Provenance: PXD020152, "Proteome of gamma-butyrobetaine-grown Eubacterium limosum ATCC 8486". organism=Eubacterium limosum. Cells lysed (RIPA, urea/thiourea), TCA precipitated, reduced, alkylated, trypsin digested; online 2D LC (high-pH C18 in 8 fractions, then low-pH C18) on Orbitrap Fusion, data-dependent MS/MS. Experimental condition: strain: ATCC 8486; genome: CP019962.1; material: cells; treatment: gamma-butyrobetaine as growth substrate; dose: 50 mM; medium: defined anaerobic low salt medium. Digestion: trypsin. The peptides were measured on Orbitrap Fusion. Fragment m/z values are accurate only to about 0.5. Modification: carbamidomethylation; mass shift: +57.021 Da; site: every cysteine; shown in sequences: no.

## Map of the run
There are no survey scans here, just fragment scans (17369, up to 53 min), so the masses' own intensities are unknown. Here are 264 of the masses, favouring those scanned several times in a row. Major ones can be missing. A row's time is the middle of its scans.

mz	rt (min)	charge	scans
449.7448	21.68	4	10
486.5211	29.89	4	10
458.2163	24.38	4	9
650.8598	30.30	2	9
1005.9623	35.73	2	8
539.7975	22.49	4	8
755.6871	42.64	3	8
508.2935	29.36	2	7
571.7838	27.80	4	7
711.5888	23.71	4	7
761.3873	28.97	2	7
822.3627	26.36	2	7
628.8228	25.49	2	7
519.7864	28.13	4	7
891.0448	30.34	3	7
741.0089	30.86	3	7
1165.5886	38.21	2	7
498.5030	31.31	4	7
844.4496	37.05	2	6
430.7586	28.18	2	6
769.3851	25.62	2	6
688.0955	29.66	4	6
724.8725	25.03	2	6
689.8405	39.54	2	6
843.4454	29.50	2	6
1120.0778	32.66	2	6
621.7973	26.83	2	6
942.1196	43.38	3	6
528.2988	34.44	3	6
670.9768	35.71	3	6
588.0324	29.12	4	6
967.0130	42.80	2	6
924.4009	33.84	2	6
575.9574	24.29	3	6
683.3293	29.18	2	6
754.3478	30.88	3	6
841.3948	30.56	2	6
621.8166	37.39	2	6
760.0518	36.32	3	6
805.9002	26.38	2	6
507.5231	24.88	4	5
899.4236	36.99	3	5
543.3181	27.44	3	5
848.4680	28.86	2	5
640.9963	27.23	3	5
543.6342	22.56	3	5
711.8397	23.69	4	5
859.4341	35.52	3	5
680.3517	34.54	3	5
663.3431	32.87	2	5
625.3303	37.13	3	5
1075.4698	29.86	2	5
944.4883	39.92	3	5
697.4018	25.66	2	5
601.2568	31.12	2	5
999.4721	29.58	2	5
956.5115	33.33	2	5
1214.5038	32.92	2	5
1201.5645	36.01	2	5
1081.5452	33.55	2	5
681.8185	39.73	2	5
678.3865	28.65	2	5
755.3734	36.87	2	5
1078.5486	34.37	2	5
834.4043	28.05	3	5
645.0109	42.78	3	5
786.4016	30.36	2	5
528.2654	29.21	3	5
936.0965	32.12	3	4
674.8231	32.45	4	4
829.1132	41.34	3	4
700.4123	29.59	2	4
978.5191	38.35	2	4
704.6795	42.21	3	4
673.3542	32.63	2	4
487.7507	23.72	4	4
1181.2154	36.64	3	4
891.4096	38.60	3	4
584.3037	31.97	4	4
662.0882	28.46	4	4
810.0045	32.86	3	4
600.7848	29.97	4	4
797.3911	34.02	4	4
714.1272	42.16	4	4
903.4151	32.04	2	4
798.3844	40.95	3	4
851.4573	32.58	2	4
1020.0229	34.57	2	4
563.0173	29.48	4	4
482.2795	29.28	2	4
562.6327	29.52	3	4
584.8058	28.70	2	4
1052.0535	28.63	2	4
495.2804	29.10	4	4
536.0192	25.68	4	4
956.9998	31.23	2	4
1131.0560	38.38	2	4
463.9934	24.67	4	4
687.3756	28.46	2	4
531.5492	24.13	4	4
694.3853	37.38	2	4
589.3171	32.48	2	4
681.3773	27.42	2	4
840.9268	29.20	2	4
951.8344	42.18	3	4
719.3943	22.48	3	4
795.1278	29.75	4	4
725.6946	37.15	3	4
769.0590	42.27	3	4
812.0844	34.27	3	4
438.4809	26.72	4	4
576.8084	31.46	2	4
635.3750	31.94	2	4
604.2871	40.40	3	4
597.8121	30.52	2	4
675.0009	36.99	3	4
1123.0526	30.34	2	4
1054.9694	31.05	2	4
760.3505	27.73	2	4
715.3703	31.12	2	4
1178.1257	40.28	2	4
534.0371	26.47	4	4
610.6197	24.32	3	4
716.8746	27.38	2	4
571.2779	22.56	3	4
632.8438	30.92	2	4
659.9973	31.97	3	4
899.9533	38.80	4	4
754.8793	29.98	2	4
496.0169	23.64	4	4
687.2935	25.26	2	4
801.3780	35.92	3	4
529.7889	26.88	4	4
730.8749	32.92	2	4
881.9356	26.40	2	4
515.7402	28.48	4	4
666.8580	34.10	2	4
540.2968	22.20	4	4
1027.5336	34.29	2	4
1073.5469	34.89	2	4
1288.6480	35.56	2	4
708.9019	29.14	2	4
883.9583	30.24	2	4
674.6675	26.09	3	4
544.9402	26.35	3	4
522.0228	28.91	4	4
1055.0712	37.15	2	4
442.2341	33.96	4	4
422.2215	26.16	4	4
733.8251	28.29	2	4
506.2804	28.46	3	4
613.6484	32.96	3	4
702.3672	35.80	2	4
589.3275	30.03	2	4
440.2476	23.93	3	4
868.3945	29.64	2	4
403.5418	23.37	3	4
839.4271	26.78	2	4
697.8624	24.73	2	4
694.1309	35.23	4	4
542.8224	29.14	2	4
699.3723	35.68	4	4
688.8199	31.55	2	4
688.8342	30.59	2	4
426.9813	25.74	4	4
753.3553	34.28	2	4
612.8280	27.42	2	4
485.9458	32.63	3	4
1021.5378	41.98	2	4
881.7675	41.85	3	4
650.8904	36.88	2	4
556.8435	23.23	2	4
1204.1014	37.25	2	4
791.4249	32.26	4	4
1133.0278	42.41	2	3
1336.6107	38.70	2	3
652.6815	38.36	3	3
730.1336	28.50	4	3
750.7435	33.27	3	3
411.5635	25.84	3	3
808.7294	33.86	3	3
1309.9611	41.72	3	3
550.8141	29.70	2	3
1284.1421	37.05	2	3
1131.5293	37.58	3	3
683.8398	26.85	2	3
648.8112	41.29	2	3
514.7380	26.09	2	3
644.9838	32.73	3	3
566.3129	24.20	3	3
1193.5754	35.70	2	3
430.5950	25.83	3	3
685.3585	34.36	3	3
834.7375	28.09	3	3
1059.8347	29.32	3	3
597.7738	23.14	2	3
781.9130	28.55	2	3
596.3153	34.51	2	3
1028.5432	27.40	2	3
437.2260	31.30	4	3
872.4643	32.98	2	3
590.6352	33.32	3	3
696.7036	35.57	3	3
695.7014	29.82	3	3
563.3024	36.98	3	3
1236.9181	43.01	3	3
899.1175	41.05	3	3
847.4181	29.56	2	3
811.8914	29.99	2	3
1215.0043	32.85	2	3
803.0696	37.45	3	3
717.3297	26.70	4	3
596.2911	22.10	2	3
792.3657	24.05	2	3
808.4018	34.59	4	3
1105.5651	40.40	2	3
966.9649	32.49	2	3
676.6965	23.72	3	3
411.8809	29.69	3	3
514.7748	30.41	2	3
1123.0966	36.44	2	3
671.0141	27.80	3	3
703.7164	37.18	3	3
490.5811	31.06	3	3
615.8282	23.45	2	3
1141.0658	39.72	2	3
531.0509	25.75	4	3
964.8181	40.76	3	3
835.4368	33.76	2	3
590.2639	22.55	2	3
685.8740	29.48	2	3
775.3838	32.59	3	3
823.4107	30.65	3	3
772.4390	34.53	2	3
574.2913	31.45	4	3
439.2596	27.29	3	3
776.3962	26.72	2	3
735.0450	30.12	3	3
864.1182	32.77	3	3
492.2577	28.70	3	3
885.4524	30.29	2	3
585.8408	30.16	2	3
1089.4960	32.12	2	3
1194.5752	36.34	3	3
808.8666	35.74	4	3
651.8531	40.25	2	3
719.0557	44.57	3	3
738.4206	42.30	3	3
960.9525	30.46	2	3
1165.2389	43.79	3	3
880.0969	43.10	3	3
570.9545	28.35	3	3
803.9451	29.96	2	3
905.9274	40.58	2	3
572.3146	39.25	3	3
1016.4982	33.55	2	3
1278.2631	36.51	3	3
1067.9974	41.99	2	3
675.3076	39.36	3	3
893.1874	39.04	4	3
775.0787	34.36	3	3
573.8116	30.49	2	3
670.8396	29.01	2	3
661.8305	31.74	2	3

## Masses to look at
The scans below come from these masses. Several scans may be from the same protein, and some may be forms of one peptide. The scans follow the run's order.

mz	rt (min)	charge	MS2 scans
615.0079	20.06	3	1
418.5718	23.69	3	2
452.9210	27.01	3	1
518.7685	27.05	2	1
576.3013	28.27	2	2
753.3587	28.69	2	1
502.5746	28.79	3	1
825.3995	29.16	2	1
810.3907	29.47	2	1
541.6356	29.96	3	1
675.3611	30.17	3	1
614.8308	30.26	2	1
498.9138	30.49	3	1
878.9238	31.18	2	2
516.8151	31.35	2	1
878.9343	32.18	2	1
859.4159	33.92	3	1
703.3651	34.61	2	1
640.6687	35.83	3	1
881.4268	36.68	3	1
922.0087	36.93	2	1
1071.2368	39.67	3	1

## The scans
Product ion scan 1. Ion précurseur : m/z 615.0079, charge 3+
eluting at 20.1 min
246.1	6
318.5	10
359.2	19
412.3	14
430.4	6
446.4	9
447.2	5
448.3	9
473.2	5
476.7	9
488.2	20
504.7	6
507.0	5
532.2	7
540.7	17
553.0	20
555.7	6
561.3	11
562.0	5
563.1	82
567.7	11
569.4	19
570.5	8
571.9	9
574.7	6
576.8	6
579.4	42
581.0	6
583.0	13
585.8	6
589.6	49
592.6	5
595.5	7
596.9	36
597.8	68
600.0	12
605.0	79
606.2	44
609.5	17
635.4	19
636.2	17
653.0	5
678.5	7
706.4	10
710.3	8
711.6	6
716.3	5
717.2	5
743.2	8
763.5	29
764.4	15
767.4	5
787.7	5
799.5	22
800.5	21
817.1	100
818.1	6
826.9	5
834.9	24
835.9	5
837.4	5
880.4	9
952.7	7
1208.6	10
Fragment assignments: 246.1 = y2 +AR, 359.2 = y3 +I, 488.2 = y4 +E, 635.4 = y5 +F, 318.5 = y5²⁺, 706.4 = y6 +A, 763.5 = y7 +G, 567.7 = y11²⁺, 716.3 = y14²⁺ +QGL, 787.7 = y16²⁺ +AA, 412.3 = b5, 710.3 = b8 +QGL, 767.4 = b9 +G, 880.4 = b10 +L, 476.7 = b11²⁺ +A, 540.7 = b12²⁺ +E, 1208.6 = b14 +GA, 605.0 = b14²⁺, 678.5 = b15²⁺ +F, 799.5 = b17²⁺ +EI, 834.9 = b18²⁺ +A, 579.4 = b7-H2O, 569.4 = b13²⁺ or a7, 764.4 = y7 13C
Top candidate: IGVAAQGLGLAEGAFEIAR [confident, 99%]

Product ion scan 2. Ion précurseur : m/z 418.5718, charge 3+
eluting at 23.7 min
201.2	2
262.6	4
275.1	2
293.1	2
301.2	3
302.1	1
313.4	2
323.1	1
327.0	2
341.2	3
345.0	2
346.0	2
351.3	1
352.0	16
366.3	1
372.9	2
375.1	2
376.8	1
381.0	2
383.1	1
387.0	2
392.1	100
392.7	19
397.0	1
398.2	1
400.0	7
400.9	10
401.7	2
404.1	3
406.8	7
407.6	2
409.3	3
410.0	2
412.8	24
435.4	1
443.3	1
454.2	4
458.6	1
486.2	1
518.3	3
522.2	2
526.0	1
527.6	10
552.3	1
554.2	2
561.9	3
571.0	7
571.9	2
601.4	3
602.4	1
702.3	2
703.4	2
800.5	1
Fragment assignments: 341.2 = y3 +HGK, 454.2 = y4 +I, 601.4 = y5 +F, 301.2 = y5²⁺, 702.3 = y6 +T, 527.6 = y9²⁺ +HTI, 571.0 = y10²⁺ +S, 400.9 = b7²⁺, 392.1 = b7-H2O²⁺, 352.0 = y6²⁺ or y9³⁺, 412.8 = p-H2O³⁺, 602.4 = y5 13C
Top candidate: LSHTITFIHGK [confident, 99%]

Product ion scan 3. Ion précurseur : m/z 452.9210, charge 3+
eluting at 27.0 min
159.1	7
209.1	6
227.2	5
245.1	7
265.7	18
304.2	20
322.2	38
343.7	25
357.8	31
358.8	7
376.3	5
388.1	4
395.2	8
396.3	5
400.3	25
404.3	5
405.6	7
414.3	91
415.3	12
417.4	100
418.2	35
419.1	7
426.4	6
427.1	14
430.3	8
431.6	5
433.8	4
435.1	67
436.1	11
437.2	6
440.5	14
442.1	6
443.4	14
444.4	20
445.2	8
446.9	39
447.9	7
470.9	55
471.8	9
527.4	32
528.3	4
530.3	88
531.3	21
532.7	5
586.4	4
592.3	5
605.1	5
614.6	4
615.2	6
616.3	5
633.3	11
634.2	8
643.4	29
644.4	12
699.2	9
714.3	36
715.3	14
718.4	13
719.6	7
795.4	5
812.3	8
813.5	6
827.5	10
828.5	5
Fragment assignments: 304.2 = y2 +ER, 417.4 = y3 +L, 209.1 = y3²⁺, 530.3 = y4 +I, 265.7 = y4²⁺, 643.4 = y5 +L, 322.2 = y5²⁺, 615.2 = b6, 714.3 = b7 +V, 357.8 = b7²⁺, 827.5 = b8 +L, 414.3 = b8²⁺, 470.9 = b9²⁺ +I, 527.4 = b10²⁺ +L, 400.3 = y3-NH3, 446.9 = p-H2O³⁺, 531.3 = y4 13C, 644.4 = y5 13C, 715.3 = b7 13C, 828.5 = b8 13C
Top candidate: KDGAENVLILER [confident, 99%]

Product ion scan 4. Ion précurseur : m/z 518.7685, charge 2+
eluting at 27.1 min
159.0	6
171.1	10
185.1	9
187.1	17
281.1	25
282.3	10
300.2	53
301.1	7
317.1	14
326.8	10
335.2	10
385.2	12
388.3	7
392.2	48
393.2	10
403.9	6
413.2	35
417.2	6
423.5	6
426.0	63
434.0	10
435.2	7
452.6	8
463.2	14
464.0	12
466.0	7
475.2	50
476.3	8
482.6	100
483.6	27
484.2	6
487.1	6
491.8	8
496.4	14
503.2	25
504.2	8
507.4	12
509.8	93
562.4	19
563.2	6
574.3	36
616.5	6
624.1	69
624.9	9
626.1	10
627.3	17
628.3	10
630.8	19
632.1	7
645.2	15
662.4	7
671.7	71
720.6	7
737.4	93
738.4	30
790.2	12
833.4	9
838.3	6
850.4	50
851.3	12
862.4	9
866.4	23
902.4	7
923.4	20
Fragment assignments: 335.2 = y2 +CR, 392.2 = y3 +G, 624.1 = y5 +TM, 737.4 = y6 +L, 850.4 = y7 +I, 426.0 = y7²⁺, 475.2 = y8²⁺ +V, 187.1 = b2 +SV, 300.2 = b3 +I, 413.2 = b4 +L, 645.2 = b6 +TM, 862.4 = b8 +GC, 317.1 = y2-H2O, 833.4 = y7-NH3, 496.4 = b5-H2O, 627.3 = b6-H2O, 159.0 = a2, 509.8 = p-H2O²⁺, 393.2 = y3 13C, 738.4 = y6 13C, 851.3 = y7 13C
Top candidate: SVILTMGCR [confident, 99%]

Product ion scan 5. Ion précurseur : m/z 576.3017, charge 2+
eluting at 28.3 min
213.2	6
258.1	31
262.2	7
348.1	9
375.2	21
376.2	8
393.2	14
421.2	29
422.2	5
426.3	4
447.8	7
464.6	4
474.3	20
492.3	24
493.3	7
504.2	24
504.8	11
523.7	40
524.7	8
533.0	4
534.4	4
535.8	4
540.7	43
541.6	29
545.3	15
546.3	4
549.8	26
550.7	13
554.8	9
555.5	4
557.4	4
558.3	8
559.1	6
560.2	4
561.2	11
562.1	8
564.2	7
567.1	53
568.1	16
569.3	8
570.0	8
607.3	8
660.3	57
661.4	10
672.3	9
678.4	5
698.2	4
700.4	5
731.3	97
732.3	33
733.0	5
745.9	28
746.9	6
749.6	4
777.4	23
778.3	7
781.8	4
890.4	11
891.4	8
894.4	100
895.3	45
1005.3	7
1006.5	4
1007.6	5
Fragment assignments: 262.2 = y2 +DK, 375.2 = y3 +L, 474.3 = y4 +V, 545.3 = y5 +A, 660.3 = y6 +D, 731.3 = y7 +A, 894.4 = y8 +Y, 447.8 = y8²⁺, 1007.6 = y9 +L, 504.2 = y9²⁺, 533.0 = y10²⁺ +G, 258.1 = b3 +SGL, 421.2 = b4 +Y, 492.3 = b5 +A, 607.3 = b6 +D, 678.4 = b7 +A, 777.4 = b8 +V, 890.4 = b9 +L, 1005.3 = b10 +D, 393.2 = a4, 567.1 = p-H2O²⁺, 422.2 = b4 13C, 493.3 = b5 13C, 546.3 = y5 13C, 661.4 = y6 13C, 732.3 = y7 13C, 778.3 = b8 13C, 895.3 = y8 13C, 1006.5 = b10 13C
Top candidate: SGLYADAVLDK [confident, 99%]

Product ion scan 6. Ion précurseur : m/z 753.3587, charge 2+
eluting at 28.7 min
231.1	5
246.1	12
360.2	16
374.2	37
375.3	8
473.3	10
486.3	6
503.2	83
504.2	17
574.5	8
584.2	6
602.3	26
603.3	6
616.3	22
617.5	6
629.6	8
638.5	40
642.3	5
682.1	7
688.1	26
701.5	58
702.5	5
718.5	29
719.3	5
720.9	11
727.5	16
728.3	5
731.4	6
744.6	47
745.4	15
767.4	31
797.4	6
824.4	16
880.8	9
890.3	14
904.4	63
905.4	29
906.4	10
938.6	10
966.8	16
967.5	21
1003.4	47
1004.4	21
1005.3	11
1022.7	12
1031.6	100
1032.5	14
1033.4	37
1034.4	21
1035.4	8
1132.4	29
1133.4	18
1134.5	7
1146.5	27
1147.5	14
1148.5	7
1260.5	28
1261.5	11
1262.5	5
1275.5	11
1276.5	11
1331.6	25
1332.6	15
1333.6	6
Fragment assignments: 246.1 = y2 +AR, 374.2 = y3 +Q, 503.2 = y4 +E, 616.3 = y5 +I, 904.4 = y7 +CQ, 1033.4 = y8 +E, 1146.5 = y9 +L, 1275.5 = y10 +E, 638.5 = y10²⁺, 231.1 = b2 +MV, 360.2 = b3 +E, 473.3 = b4 +L, 602.3 = b5 +E, 890.3 = b7 +CQ, 1003.4 = b8 +I, 1132.4 = b9 +E, 1260.5 = b10 +Q, 1331.6 = b11 +A, 486.3 = y4-NH3, 584.2 = b5-H2O, 744.6 = p-H2O²⁺, 375.3 = y3 13C, 504.2 = y4 13C, 603.3 = b5 13C, 617.5 = y5 13C, 905.4 = y7 13C, 1004.4 = b8 13C, 1034.4 = y8 13C, 1133.4 = b9 13C, 1147.5 = y9 13C, 1261.5 = b10 13C, 1332.6 = b11 13C
Top candidate: MVELECQIEQAR [confident, 99%]

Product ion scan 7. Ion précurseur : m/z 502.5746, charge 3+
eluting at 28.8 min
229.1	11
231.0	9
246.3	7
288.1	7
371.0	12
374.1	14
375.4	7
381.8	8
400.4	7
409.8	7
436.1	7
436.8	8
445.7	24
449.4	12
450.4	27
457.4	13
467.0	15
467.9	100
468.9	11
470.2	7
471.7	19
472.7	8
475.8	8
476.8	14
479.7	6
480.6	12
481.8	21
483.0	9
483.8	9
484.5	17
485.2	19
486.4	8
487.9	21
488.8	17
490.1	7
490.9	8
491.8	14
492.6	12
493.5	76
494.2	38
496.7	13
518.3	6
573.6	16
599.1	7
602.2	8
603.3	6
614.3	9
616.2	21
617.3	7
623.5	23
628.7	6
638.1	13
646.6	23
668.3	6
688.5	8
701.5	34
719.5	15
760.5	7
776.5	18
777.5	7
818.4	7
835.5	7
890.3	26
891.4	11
Same neutral mass as scan 6, in a different charge state and at about the same time. Recurring here: that scan's b2, b5, b7, y3, y5 and y10²⁺.
Fragment assignments: 374.1 = y3 +QAR, 616.2 = y5 +IE, 573.6 = y9²⁺, 638.1 = y10²⁺ +E, 231.0 = b2 +MV, 602.2 = b5 +ELE, 381.8 = b6²⁺ +C, 890.3 = b7 +Q, 445.7 = b7²⁺, 229.1 = y2-NH3, 485.2 = y4-H2O, 493.5 = b8-H2O²⁺, 496.7 = p-H2O³⁺, 486.4 = y4-H2O 13C, 617.3 = y5 13C, 891.4 = b7 13C
Top candidate: MVELECQIEQAR [probable, 90%]

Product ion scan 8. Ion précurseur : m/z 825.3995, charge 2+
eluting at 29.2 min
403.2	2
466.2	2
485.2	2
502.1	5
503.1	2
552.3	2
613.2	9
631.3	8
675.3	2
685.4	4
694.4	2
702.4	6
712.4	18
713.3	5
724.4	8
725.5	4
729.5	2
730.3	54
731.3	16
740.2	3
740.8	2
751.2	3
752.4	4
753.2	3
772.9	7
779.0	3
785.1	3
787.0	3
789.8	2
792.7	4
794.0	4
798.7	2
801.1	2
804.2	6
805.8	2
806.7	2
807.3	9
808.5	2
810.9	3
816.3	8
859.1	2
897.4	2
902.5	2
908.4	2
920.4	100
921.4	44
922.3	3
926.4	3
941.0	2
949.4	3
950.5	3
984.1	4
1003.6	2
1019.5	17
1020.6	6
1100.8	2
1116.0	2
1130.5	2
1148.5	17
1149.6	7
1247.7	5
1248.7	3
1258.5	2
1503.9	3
Fragment assignments: 552.3 = y4, 724.4 = y6 +N[Deamidated]G, 920.4 = y8 +PV, 1019.5 = y9 +V, 1148.5 = y10 +E, 1247.7 = y11 +V, 403.2 = b4, 502.1 = b5 +V, 631.3 = b6 +E, 730.3 = b7 +V, 926.4 = b9 +PV, 902.5 = y8-H2O, 1130.5 = y10-H2O, 613.2 = b6-H2O, 712.4 = b7-H2O, 908.4 = b9-H2O, 702.4 = a7, 816.3 = p-H2O²⁺, 503.1 = b5 13C, 713.3 = b7-H2O 13C, 725.5 = y6 13C, 731.3 = b7 13C, 921.4 = y8 13C, 1020.6 = y9 13C, 1149.6 = y10 13C, 1248.7 = y11 13C
Top candidate: GTDEVEVPVN[Deamidated]GEYIK [probable, 95%]

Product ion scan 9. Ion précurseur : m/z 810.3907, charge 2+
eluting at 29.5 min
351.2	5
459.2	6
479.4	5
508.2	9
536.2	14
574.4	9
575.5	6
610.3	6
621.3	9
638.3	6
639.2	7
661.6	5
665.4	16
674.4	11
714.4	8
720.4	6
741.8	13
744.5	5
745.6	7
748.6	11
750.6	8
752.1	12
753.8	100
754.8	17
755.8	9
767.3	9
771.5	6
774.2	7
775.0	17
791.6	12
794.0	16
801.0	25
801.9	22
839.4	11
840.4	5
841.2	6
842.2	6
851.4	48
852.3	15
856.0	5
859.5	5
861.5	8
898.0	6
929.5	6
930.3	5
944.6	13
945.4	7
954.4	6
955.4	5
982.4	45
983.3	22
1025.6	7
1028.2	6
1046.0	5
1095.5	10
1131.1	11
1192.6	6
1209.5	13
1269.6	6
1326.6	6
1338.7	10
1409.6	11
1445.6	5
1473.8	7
Fragment assignments: 351.2 = y3 +GFK, 536.2 = y5 +GQ, 665.4 = y6 +E, 851.4 = y8 +GE, 982.4 = y9 +M, 1095.5 = y10 +L, 1209.5 = y11 +N, 1338.7 = y12 +E, 1409.6 = y13 +A, 753.8 = y14²⁺ +P, 638.3 = b6, 955.4 = b9 +MGE, 1269.6 = b12 +EGQ, 1326.6 = b13 +G, 1473.8 = b14 +F, 508.2 = b5-NH3, 621.3 = b6-NH3, 610.3 = a6, 1445.6 = a14, 852.3 = y8 13C, 983.3 = y9 13C
Top candidate: IPAENLMGEEGQGFK [confident, 99%]

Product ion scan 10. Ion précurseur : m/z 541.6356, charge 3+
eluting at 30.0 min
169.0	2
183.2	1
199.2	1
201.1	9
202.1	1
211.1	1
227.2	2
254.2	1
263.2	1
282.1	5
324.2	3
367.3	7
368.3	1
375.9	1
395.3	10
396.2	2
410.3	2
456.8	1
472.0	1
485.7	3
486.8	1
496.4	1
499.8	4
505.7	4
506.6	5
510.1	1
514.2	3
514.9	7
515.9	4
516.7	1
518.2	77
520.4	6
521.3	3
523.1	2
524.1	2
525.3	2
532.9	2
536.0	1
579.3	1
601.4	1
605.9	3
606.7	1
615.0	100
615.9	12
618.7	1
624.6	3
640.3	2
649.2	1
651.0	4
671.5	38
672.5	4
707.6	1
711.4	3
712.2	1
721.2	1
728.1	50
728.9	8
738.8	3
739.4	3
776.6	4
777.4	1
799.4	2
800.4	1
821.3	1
Fragment assignments: 711.4 = y6, 615.0 = y11²⁺, 671.5 = y12²⁺ +I, 728.1 = y13²⁺ +I, 776.6 = y14²⁺ +P, 518.2 = y14³⁺, 169.0 = b2 +AP, 282.1 = b3 +I, 395.3 = b4 +I, 738.8 = b14²⁺, 367.3 = a4, 396.2 = b4 13C, 712.2 = y6 13C
Top candidate: APIIPGSYLADQIHK [confident, 99%]

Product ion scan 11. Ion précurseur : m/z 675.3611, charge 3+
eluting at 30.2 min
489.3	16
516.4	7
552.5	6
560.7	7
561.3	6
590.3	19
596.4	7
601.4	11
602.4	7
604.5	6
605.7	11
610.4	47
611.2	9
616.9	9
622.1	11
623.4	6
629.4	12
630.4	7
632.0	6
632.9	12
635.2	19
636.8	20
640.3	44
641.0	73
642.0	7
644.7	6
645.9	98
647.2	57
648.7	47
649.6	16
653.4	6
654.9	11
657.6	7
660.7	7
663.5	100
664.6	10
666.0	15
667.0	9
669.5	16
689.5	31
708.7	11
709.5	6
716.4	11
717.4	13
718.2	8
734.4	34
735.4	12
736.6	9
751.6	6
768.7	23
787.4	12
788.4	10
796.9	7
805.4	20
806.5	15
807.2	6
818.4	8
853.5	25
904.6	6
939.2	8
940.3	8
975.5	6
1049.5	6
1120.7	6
Fragment assignments: 489.3 = y5, 590.3 = y6 +T, 647.2 = y7 +G, 734.4 = y8 +S, 805.4 = y9 +A, 975.5 = y11 +AV, 1049.5 = b9, 1120.7 = b10 +A, 560.7 = b10²⁺, 610.4 = b11²⁺ +V, 645.9 = b12²⁺ +A, 689.5 = b13²⁺ +S, 796.9 = b16²⁺ +GTG, 853.5 = b17²⁺ +L, 629.4 = y7-H2O, 716.4 = y8-H2O, 787.4 = y9-H2O, 636.8 = b12-H2O²⁺, 601.4 = y13²⁺ or b11-H2O²⁺, 718.2 = b14²⁺ or y15-H2O²⁺, 669.5 = p-H2O³⁺, 735.4 = y8 13C
Top candidate: EIEAENHLIAVASGTGLTAK [confident, 99%]

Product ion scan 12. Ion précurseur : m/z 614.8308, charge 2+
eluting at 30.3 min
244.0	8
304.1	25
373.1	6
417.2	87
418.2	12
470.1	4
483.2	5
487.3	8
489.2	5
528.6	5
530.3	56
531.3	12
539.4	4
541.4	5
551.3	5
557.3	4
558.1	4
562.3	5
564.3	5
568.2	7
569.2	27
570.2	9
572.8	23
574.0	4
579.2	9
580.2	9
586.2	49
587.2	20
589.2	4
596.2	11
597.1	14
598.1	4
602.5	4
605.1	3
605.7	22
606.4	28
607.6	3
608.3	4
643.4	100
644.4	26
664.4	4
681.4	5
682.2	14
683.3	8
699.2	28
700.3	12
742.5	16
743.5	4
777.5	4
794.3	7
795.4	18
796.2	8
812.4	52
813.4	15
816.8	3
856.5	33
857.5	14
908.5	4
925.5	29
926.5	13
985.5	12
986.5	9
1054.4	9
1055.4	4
Relative to scan 3, the neutral mass is about 128.09 Da lighter. Recurring here: scan 3's y2, y3, y4 and y5. Moved by the same mass: scan 3's b6 to 487.3 (b5 here), b7 to 586.2 (b6 here), b8 to 699.2 (b7 here).
Fragment assignments: 304.1 = y2 +ER, 417.2 = y3 +L, 530.3 = y4 +I, 643.4 = y5 +L, 742.5 = y6 +V, 856.5 = y7 +N, 985.5 = y8 +E, 557.3 = y10²⁺ +GA, 244.0 = b3 +DGA, 373.1 = b4 +E, 487.3 = b5 +N, 586.2 = b6 +V, 699.2 = b7 +L, 812.4 = b8 +I, 925.5 = b9 +L, 1054.4 = b10 +E, 470.1 = b5-NH3, 568.2 = b6-H2O, 569.2 = b6-NH3, 681.4 = b7-H2O, 682.2 = b7-NH3, 795.4 = b8-NH3, 908.5 = b9-NH3, 605.7 = p-H2O²⁺, 418.2 = y3 13C, 531.3 = y4 13C, 570.2 = b6-NH3 13C, 587.2 = b6 13C, 644.4 = y5 13C, 700.3 = b7 13C, 743.5 = y6 13C, 796.2 = b8-NH3 13C, 813.4 = b8 13C, 857.5 = y7 13C, 926.5 = b9 13C, 986.5 = y8 13C, 1055.4 = b10 13C
Top candidate: DGAENVLILER [confident, 99%]

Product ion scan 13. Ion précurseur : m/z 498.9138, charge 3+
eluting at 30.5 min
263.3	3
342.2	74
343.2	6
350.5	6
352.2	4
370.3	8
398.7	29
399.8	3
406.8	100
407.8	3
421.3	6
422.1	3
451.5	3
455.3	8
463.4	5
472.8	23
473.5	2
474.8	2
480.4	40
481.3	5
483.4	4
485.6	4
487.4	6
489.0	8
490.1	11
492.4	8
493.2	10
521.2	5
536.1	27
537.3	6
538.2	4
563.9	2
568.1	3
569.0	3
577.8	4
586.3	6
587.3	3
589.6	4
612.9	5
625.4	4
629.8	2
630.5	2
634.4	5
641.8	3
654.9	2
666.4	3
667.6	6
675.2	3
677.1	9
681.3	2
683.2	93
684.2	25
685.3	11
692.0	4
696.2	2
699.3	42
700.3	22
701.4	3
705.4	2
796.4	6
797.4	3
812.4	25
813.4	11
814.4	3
Fragment assignments: 536.1 = y4, 683.2 = y5 +F, 796.4 = y6 +I, 398.7 = y6²⁺, 455.3 = y7²⁺ +L, 677.1 = y11²⁺, 699.3 = b7, 812.4 = b8 +I, 406.8 = b8²⁺, 480.4 = b9²⁺ +F, 342.2 = y5²⁺ or a4, 493.2 = p-H2O³⁺, 537.3 = y4 13C, 684.2 = y5 13C, 700.3 = b7 13C, 797.4 = y6 13C, 813.4 = b8 13C
Top candidate: AAQVSELIFDNCK [confident, 99%]

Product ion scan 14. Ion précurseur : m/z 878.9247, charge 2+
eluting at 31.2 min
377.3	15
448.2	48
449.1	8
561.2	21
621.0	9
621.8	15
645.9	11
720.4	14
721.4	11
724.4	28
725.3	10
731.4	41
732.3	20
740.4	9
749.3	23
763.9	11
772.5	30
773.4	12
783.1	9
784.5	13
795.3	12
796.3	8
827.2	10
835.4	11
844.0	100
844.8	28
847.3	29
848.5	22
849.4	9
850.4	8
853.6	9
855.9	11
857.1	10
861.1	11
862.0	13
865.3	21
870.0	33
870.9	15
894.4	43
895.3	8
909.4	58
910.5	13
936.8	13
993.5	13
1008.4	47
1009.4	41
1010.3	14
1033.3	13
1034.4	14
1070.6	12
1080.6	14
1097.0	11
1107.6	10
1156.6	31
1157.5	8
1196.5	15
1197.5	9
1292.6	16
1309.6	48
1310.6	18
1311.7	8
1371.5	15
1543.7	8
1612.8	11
Fragment assignments: 561.2 = y5, 724.4 = y6 +Y, 795.3 = y7 +A, 909.4 = y8 +N, 1008.4 = y9 +V, 1107.6 = y10 +V, 1309.6 = y12 +DS, 1543.7 = y14 +YA, 772.5 = y14²⁺, 377.3 = b3 +NVY, 749.3 = b7, 1033.3 = b10 +VNA, 1196.5 = b11 +Y, 731.4 = b7-H2O, 1292.6 = b12-NH3, 448.2 = y4 or b4, 870.0 = p-H2O²⁺, 725.3 = y6 13C, 796.3 = y7 13C, 910.5 = y8 13C, 1197.5 = b11 13C, 1310.6 = y12 13C
Top candidate: NVYADSVVNAYIN[Deamidated]GEK [likely, 80%]

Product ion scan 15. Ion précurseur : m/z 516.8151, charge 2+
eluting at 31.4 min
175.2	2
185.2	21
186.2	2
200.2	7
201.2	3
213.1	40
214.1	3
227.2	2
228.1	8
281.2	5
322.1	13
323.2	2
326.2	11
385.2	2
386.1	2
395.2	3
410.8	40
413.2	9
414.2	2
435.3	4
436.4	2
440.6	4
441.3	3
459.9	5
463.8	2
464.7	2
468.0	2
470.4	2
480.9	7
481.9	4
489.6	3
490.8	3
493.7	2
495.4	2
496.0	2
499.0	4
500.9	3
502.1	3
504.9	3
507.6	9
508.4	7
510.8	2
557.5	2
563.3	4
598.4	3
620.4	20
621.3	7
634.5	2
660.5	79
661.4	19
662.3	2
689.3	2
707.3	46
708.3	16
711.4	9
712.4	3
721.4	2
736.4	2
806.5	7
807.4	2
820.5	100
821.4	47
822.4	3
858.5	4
Fragment assignments: 322.1 = y2 +FR, 435.3 = y3 +L, 563.3 = y4 +Q, 620.4 = y5 +G, 707.3 = y6 +S, 820.5 = y7 +I, 410.8 = y7²⁺, 213.1 = b2 +LV, 326.2 = b3 +I, 413.2 = b4 +S, 470.4 = b5 +G, 598.4 = b6 +Q, 711.4 = b7 +L, 858.5 = b8 +F, 395.2 = b4-H2O, 185.2 = a2, 385.2 = a4, 507.6 = p-H2O²⁺, 414.2 = b4 13C, 621.3 = y5 13C, 708.3 = y6 13C, 712.4 = b7 13C, 821.4 = y7 13C
Top candidate: LVISGQLFR [confident, 99%]

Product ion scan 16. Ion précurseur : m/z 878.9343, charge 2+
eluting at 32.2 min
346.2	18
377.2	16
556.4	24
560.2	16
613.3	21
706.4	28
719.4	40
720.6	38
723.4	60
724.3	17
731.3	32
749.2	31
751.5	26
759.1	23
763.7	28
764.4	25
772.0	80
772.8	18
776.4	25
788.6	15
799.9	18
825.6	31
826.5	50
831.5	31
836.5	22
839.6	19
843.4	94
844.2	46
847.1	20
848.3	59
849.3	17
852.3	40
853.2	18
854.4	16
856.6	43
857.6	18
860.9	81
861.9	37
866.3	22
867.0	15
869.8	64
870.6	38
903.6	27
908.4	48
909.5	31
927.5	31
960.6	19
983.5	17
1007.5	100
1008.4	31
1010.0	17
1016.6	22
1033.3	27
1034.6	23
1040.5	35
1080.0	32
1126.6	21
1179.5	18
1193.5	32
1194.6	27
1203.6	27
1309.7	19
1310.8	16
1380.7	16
Fragment assignments: 560.2 = y5, 723.4 = y6 +Y, 908.4 = y8 +NA, 1007.5 = y9 +V, 1193.5 = y11 +SV, 772.0 = y14²⁺ +YAD, 377.2 = b3 +NVY, 749.2 = b7, 848.3 = b8 +V, 1033.3 = b10 +NA, 1309.7 = b12 +YI, 706.4 = y6-NH3, 776.4 = y7-H2O, 731.3 = b7-H2O, 1016.6 = b10-NH3, 1179.5 = b11-NH3, 869.8 = p-H2O²⁺, 724.3 = y6 13C, 849.3 = b8 13C, 909.5 = y8 13C, 1008.4 = y9 13C, 1194.6 = y11 13C, 1310.8 = b12 13C
Top candidate: NVYADSVVNAYINGEK at M+1 [confident, 99%]

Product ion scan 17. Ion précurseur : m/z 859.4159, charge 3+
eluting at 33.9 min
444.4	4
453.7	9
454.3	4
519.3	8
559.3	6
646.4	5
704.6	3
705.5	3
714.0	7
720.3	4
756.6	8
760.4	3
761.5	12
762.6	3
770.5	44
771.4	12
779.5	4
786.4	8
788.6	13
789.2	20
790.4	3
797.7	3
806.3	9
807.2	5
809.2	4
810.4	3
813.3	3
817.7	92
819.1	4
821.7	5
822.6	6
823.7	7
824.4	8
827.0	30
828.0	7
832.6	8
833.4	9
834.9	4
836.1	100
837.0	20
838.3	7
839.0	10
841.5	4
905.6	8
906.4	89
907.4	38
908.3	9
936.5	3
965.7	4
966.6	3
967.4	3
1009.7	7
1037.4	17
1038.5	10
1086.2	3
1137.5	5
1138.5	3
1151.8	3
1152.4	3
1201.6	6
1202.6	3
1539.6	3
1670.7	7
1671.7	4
Fragment assignments: 444.4 = y4, 559.3 = y5 +N[Deamidated], 646.4 = y6 +S, 809.2 = y7 +Y, 906.4 = y8 +P, 453.7 = y8²⁺, 1037.4 = y9 +M, 519.3 = y9²⁺, 720.3 = y12²⁺ +CEL, 1137.5 = b11, 714.0 = b13²⁺ +CE, 1539.6 = b14 +L, 770.5 = b14²⁺, 1670.7 = b15 +M, 836.1 = b15²⁺, 1009.7 = b18²⁺ +PYS, 1201.6 = b22²⁺, 827.0 = b15-H2O²⁺, 761.5 = b14-H2O²⁺ or y13-NH3²⁺, 907.4 = y8 13C, 1138.5 = b11 13C, 1671.7 = b15 13C
Top candidate: MTLEGAHVQAVCELMPYSN[Deamidated]GLVR [probable, 95%]

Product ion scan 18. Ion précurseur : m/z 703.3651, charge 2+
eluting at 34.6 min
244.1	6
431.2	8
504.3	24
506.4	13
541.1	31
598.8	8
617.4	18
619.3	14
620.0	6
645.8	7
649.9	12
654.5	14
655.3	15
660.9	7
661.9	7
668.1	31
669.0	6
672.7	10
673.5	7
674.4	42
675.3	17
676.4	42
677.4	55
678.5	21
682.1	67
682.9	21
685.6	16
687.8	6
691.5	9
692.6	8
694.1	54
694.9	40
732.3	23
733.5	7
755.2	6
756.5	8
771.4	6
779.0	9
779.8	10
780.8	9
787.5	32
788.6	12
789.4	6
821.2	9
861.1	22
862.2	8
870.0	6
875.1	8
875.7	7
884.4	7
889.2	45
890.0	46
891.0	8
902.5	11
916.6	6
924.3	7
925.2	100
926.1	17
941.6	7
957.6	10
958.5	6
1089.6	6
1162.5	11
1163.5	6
Fragment assignments: 244.1 = y2 +PK, 504.3 = y4 +PY, 617.4 = y5 +L, 674.4 = y6 +G, 787.5 = y7 +I, 957.6 = y9 +GL, 619.3 = b6, 732.3 = b7 +I, 789.4 = b8 +G, 902.5 = b9 +L, 1162.5 = b11 +PY, 431.2 = b4-H2O, 771.4 = b8-H2O, 884.4 = b9-H2O, 694.1 = p-H2O²⁺, 675.3 = y6 13C, 733.5 = b7 13C, 788.6 = y7 13C, 958.5 = y9 13C, 1163.5 = b11 13C
Top candidate: MGEMGLIGLPYPK [confident, 99%]

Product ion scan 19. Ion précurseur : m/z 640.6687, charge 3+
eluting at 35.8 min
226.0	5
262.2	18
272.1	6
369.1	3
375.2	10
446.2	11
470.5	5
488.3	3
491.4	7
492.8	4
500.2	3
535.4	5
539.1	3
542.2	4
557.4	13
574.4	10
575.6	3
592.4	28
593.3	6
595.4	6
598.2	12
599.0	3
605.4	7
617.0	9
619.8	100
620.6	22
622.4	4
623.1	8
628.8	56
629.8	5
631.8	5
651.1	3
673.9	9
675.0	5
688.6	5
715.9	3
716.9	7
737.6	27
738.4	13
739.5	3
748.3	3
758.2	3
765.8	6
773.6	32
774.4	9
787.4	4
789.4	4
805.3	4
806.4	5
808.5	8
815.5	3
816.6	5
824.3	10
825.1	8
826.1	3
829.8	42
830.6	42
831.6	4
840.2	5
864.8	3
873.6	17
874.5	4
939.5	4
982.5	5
Fragment assignments: 262.2 = y2 +SR, 375.2 = y3 +I, 446.2 = y4 +A, 574.4 = y5 +Q, 737.6 = y6 +Y, 808.5 = y7 +A, 939.5 = y8 +M, 470.5 = y8²⁺, 491.4 = b9²⁺, 592.4 = b11²⁺ +MA, 673.9 = b12²⁺ +Y, 773.6 = b14²⁺ +QA, 829.8 = b15²⁺ +I, 873.6 = b16²⁺ +S, 738.4 = y6 13C
Top candidate: KIPEAEALEMAYQAISR [confident, 99%]

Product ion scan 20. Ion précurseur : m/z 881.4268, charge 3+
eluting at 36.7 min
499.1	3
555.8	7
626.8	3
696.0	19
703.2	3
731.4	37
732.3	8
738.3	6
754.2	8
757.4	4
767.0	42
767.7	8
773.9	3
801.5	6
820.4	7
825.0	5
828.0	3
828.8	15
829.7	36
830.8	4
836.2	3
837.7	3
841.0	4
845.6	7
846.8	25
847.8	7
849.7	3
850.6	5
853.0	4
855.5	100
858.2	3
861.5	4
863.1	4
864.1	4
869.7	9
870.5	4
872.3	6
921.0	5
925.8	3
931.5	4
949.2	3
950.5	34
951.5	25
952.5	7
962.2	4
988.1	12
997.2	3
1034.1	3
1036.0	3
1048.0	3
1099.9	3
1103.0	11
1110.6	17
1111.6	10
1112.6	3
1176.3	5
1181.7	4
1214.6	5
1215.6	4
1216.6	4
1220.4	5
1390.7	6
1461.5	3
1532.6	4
Fragment assignments: 950.5 = y10, 1110.6 = y11 +C, 1181.7 = y12 +A, 626.8 = y13²⁺ +A, 841.0 = y17²⁺, 962.2 = b7, 1220.4 = b9 +EE, 696.0 = b11²⁺ +VA, 1461.5 = b12 +A, 731.4 = b12²⁺, 1532.6 = b13 +A, 767.0 = b13²⁺, 846.8 = b14²⁺ +C, 767.7 = y16-H2O²⁺ or y16-NH3²⁺, 951.5 = y10 13C, 1111.6 = y11 13C
Top candidate: VYYCDNFEEVAAACPVPLVIAGGK [probable, 90%]

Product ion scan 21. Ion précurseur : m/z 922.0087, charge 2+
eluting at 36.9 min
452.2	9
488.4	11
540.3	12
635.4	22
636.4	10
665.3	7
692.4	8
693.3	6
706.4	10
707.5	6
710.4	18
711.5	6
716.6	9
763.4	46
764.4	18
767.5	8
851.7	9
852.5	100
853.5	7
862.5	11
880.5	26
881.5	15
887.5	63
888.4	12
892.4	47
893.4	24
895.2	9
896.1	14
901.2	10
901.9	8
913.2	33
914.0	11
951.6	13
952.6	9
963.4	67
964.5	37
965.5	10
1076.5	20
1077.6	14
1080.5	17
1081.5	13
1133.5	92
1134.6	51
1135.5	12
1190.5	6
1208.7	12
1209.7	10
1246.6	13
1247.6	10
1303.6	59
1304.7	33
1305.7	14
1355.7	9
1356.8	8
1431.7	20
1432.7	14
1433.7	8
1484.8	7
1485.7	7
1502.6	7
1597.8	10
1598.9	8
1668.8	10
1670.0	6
Same neutral mass as scan 1, in a different charge state, but 17 min later. The peaks in common include scan 1's b9, b10, b14, y4, y5, y6, y7 and y14²⁺.
Fragment assignments: 488.4 = y4, 635.4 = y5 +F, 706.4 = y6 +A, 763.4 = y7 +G, 892.4 = y8 +E, 963.4 = y9 +A, 1076.5 = y10 +L, 1133.5 = y11 +G, 1246.6 = y12 +L, 1303.6 = y13 +G, 1431.7 = y14 +Q, 716.6 = y14²⁺, 540.3 = b6, 710.4 = b8 +GL, 767.5 = b9 +G, 880.5 = b10 +L, 951.6 = b11 +A, 1080.5 = b12 +E, 1208.7 = b14 +GA, 1355.7 = b15 +F, 1597.8 = b17 +EI, 1668.8 = b18 +A, 692.4 = b8-H2O, 862.5 = b10-H2O, 1190.5 = b14-H2O, 913.2 = p-H2O²⁺, 636.4 = y5 13C, 711.5 = b8 13C, 764.4 = y7 13C, 881.5 = b10 13C, 893.4 = y8 13C, 952.6 = b11 13C, 964.5 = y9 13C, 1077.6 = y10 13C, 1081.5 = b12 13C, 1134.6 = y11 13C, 1209.7 = b14 13C, 1247.6 = y12 13C, 1304.7 = y13 13C, 1356.8 = b15 13C, 1432.7 = y14 13C, 1598.9 = b17 13C, 1670.0 = b18 13C
Top candidate: IGVAAQGLGLAEGAFEIAR [confident, 99%]

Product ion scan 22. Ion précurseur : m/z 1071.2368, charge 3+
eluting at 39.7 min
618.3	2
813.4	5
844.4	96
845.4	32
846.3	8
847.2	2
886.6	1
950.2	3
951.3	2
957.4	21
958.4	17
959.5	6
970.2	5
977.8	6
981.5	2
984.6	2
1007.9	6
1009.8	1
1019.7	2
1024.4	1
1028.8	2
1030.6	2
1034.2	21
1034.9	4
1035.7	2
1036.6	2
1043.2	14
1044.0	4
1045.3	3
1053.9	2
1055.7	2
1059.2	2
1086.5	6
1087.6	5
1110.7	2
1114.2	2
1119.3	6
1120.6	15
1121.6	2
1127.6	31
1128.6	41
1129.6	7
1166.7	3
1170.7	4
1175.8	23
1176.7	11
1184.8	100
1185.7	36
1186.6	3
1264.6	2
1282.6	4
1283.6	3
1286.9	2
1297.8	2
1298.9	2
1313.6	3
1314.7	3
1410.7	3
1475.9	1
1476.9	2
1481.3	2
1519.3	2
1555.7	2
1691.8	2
Fragment assignments: 844.4 = y7, 957.4 = y8 +I, 1127.6 = y10 +GL, 1086.5 = b10, 950.2 = b17²⁺, 1043.2 = b19²⁺ +SV, 1128.6 = b21²⁺ +GL, 1184.8 = b22²⁺ +I, 1297.8 = b24²⁺ +PE, 1166.7 = b11-NH3, 1034.2 = b19-H2O²⁺, 1119.3 = b21-H2O²⁺, 1175.8 = b22-H2O²⁺, 845.4 = y7 13C, 1087.6 = b10 13C
Top candidate: KPIAGTEEFIPCDTLLLSVGLIPENEISR [probable, 90%]

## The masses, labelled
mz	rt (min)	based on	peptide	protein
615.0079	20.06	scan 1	IGVAAQGLGLAEGAFEIAR	Acyl-CoA dehydrogenase (A0AAC9W273)
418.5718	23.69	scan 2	LSHTITFIHGK	Pyridine nucleotide-disulfide oxidoreductase (A0AAC9QVN9)
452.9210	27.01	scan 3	KDGAENVLILER	Pyridine nucleotide-disulfide oxidoreductase (A0AAC9QVN9)
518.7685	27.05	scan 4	SVILTMGCR	Pyridine nucleotide-disulfide oxidoreductase (A0AAC9QVN9)
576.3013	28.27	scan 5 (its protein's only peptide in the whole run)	SGLYADAVLDK	Formate/nitrite transporter family protein (A0ABT5UQW3) (rests on one peptide)
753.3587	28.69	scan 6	MVELECQIEQAR	Acyl-CoA dehydrogenase (A0AAC9W273)
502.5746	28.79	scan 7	MVELECQIEQAR	Acyl-CoA dehydrogenase (A0AAC9W273)
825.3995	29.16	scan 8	GTDEVEVPVN[Deamidated]GEYIK	4Fe-4S ferredoxin (A0AAC9QXS8)
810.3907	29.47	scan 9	IPAENLMGEEGQGFK	Acyl-CoA dehydrogenase (A0AAC9W273)
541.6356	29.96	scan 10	APIIPGSYLADQIHK	4Fe-4S ferredoxin (A0AAC9QXS8)
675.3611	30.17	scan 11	EIEAENHLIAVASGTGLTAK	AraC family transcriptional regulator (A0AAC9QSW0)
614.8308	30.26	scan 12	DGAENVLILER	Pyridine nucleotide-disulfide oxidoreductase (A0AAC9QVN9)
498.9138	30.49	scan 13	AAQVSELIFDNCK	Acyl-CoA dehydrogenase (A0AAC9W273)
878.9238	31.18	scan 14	NVYADSVVNAYIN[Deamidated]GEK (uncertain)	Pyridine nucleotide-disulfide oxidoreductase (A0AAC9QVN9), if the peptide is right
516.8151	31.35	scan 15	LVISGQLFR	Acyl-CoA dehydrogenase (A0AAC9W273)
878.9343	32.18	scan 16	NVYADSVVNAYINGEK at M+1	Pyridine nucleotide-disulfide oxidoreductase (A0AAC9QVN9)
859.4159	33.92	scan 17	MTLEGAHVQAVCELMPYSN[Deamidated]GLVR	Pyridine nucleotide-disulfide oxidoreductase (A0AAC9QVN9)
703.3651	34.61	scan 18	MGEMGLIGLPYPK	Acyl-CoA dehydrogenase (A0AAC9W273)
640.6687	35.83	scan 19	KIPEAEALEMAYQAISR	Autoinducer 2 aldolase (A0AAC9QUV0)
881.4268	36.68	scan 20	VYYCDNFEEVAAACPVPLVIAGGK	Autoinducer 2 aldolase (A0AAC9QUV0)
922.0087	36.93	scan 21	IGVAAQGLGLAEGAFEIAR	Acyl-CoA dehydrogenase (A0AAC9W273)
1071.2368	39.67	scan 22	KPIAGTEEFIPCDTLLLSVGLIPENEISR	Pyridine nucleotide-disulfide oxidoreductase (A0AAC9QVN9)

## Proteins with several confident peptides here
- Scans 1, 6, 7, 9, 13, 15, 18 and 21: 6 peptides of Acyl-CoA dehydrogenase (B2M23_07600, A0AAC9W273). These scans cover residues 45-57, 206-233, 244-262, 285-296 and 371-379 of its 379 residues.
- Scans 2, 3, 4, 12, 16, 17 and 22: 7 peptides of Pyridine nucleotide-disulfide oxidoreductase (B2M23_13985, A0AAC9QVN9). These scans cover residues 23-34, 113-121, 175-197, 212-222, 238-266 and 366-381 of its 424 residues. Scan 14 may belong here too.
- Scans 8 and 10: 2 peptides of 4Fe-4S ferredoxin (B2M23_20100, A0AAC9QXS8). These scans cover residues 122-136 and 317-331 of its 375 residues.
- Scans 19 and 20: 2 peptides of Autoinducer 2 aldolase (B2M23_12995, A0AAC9QUV0). These scans cover residues 205-245 of its 292 residues.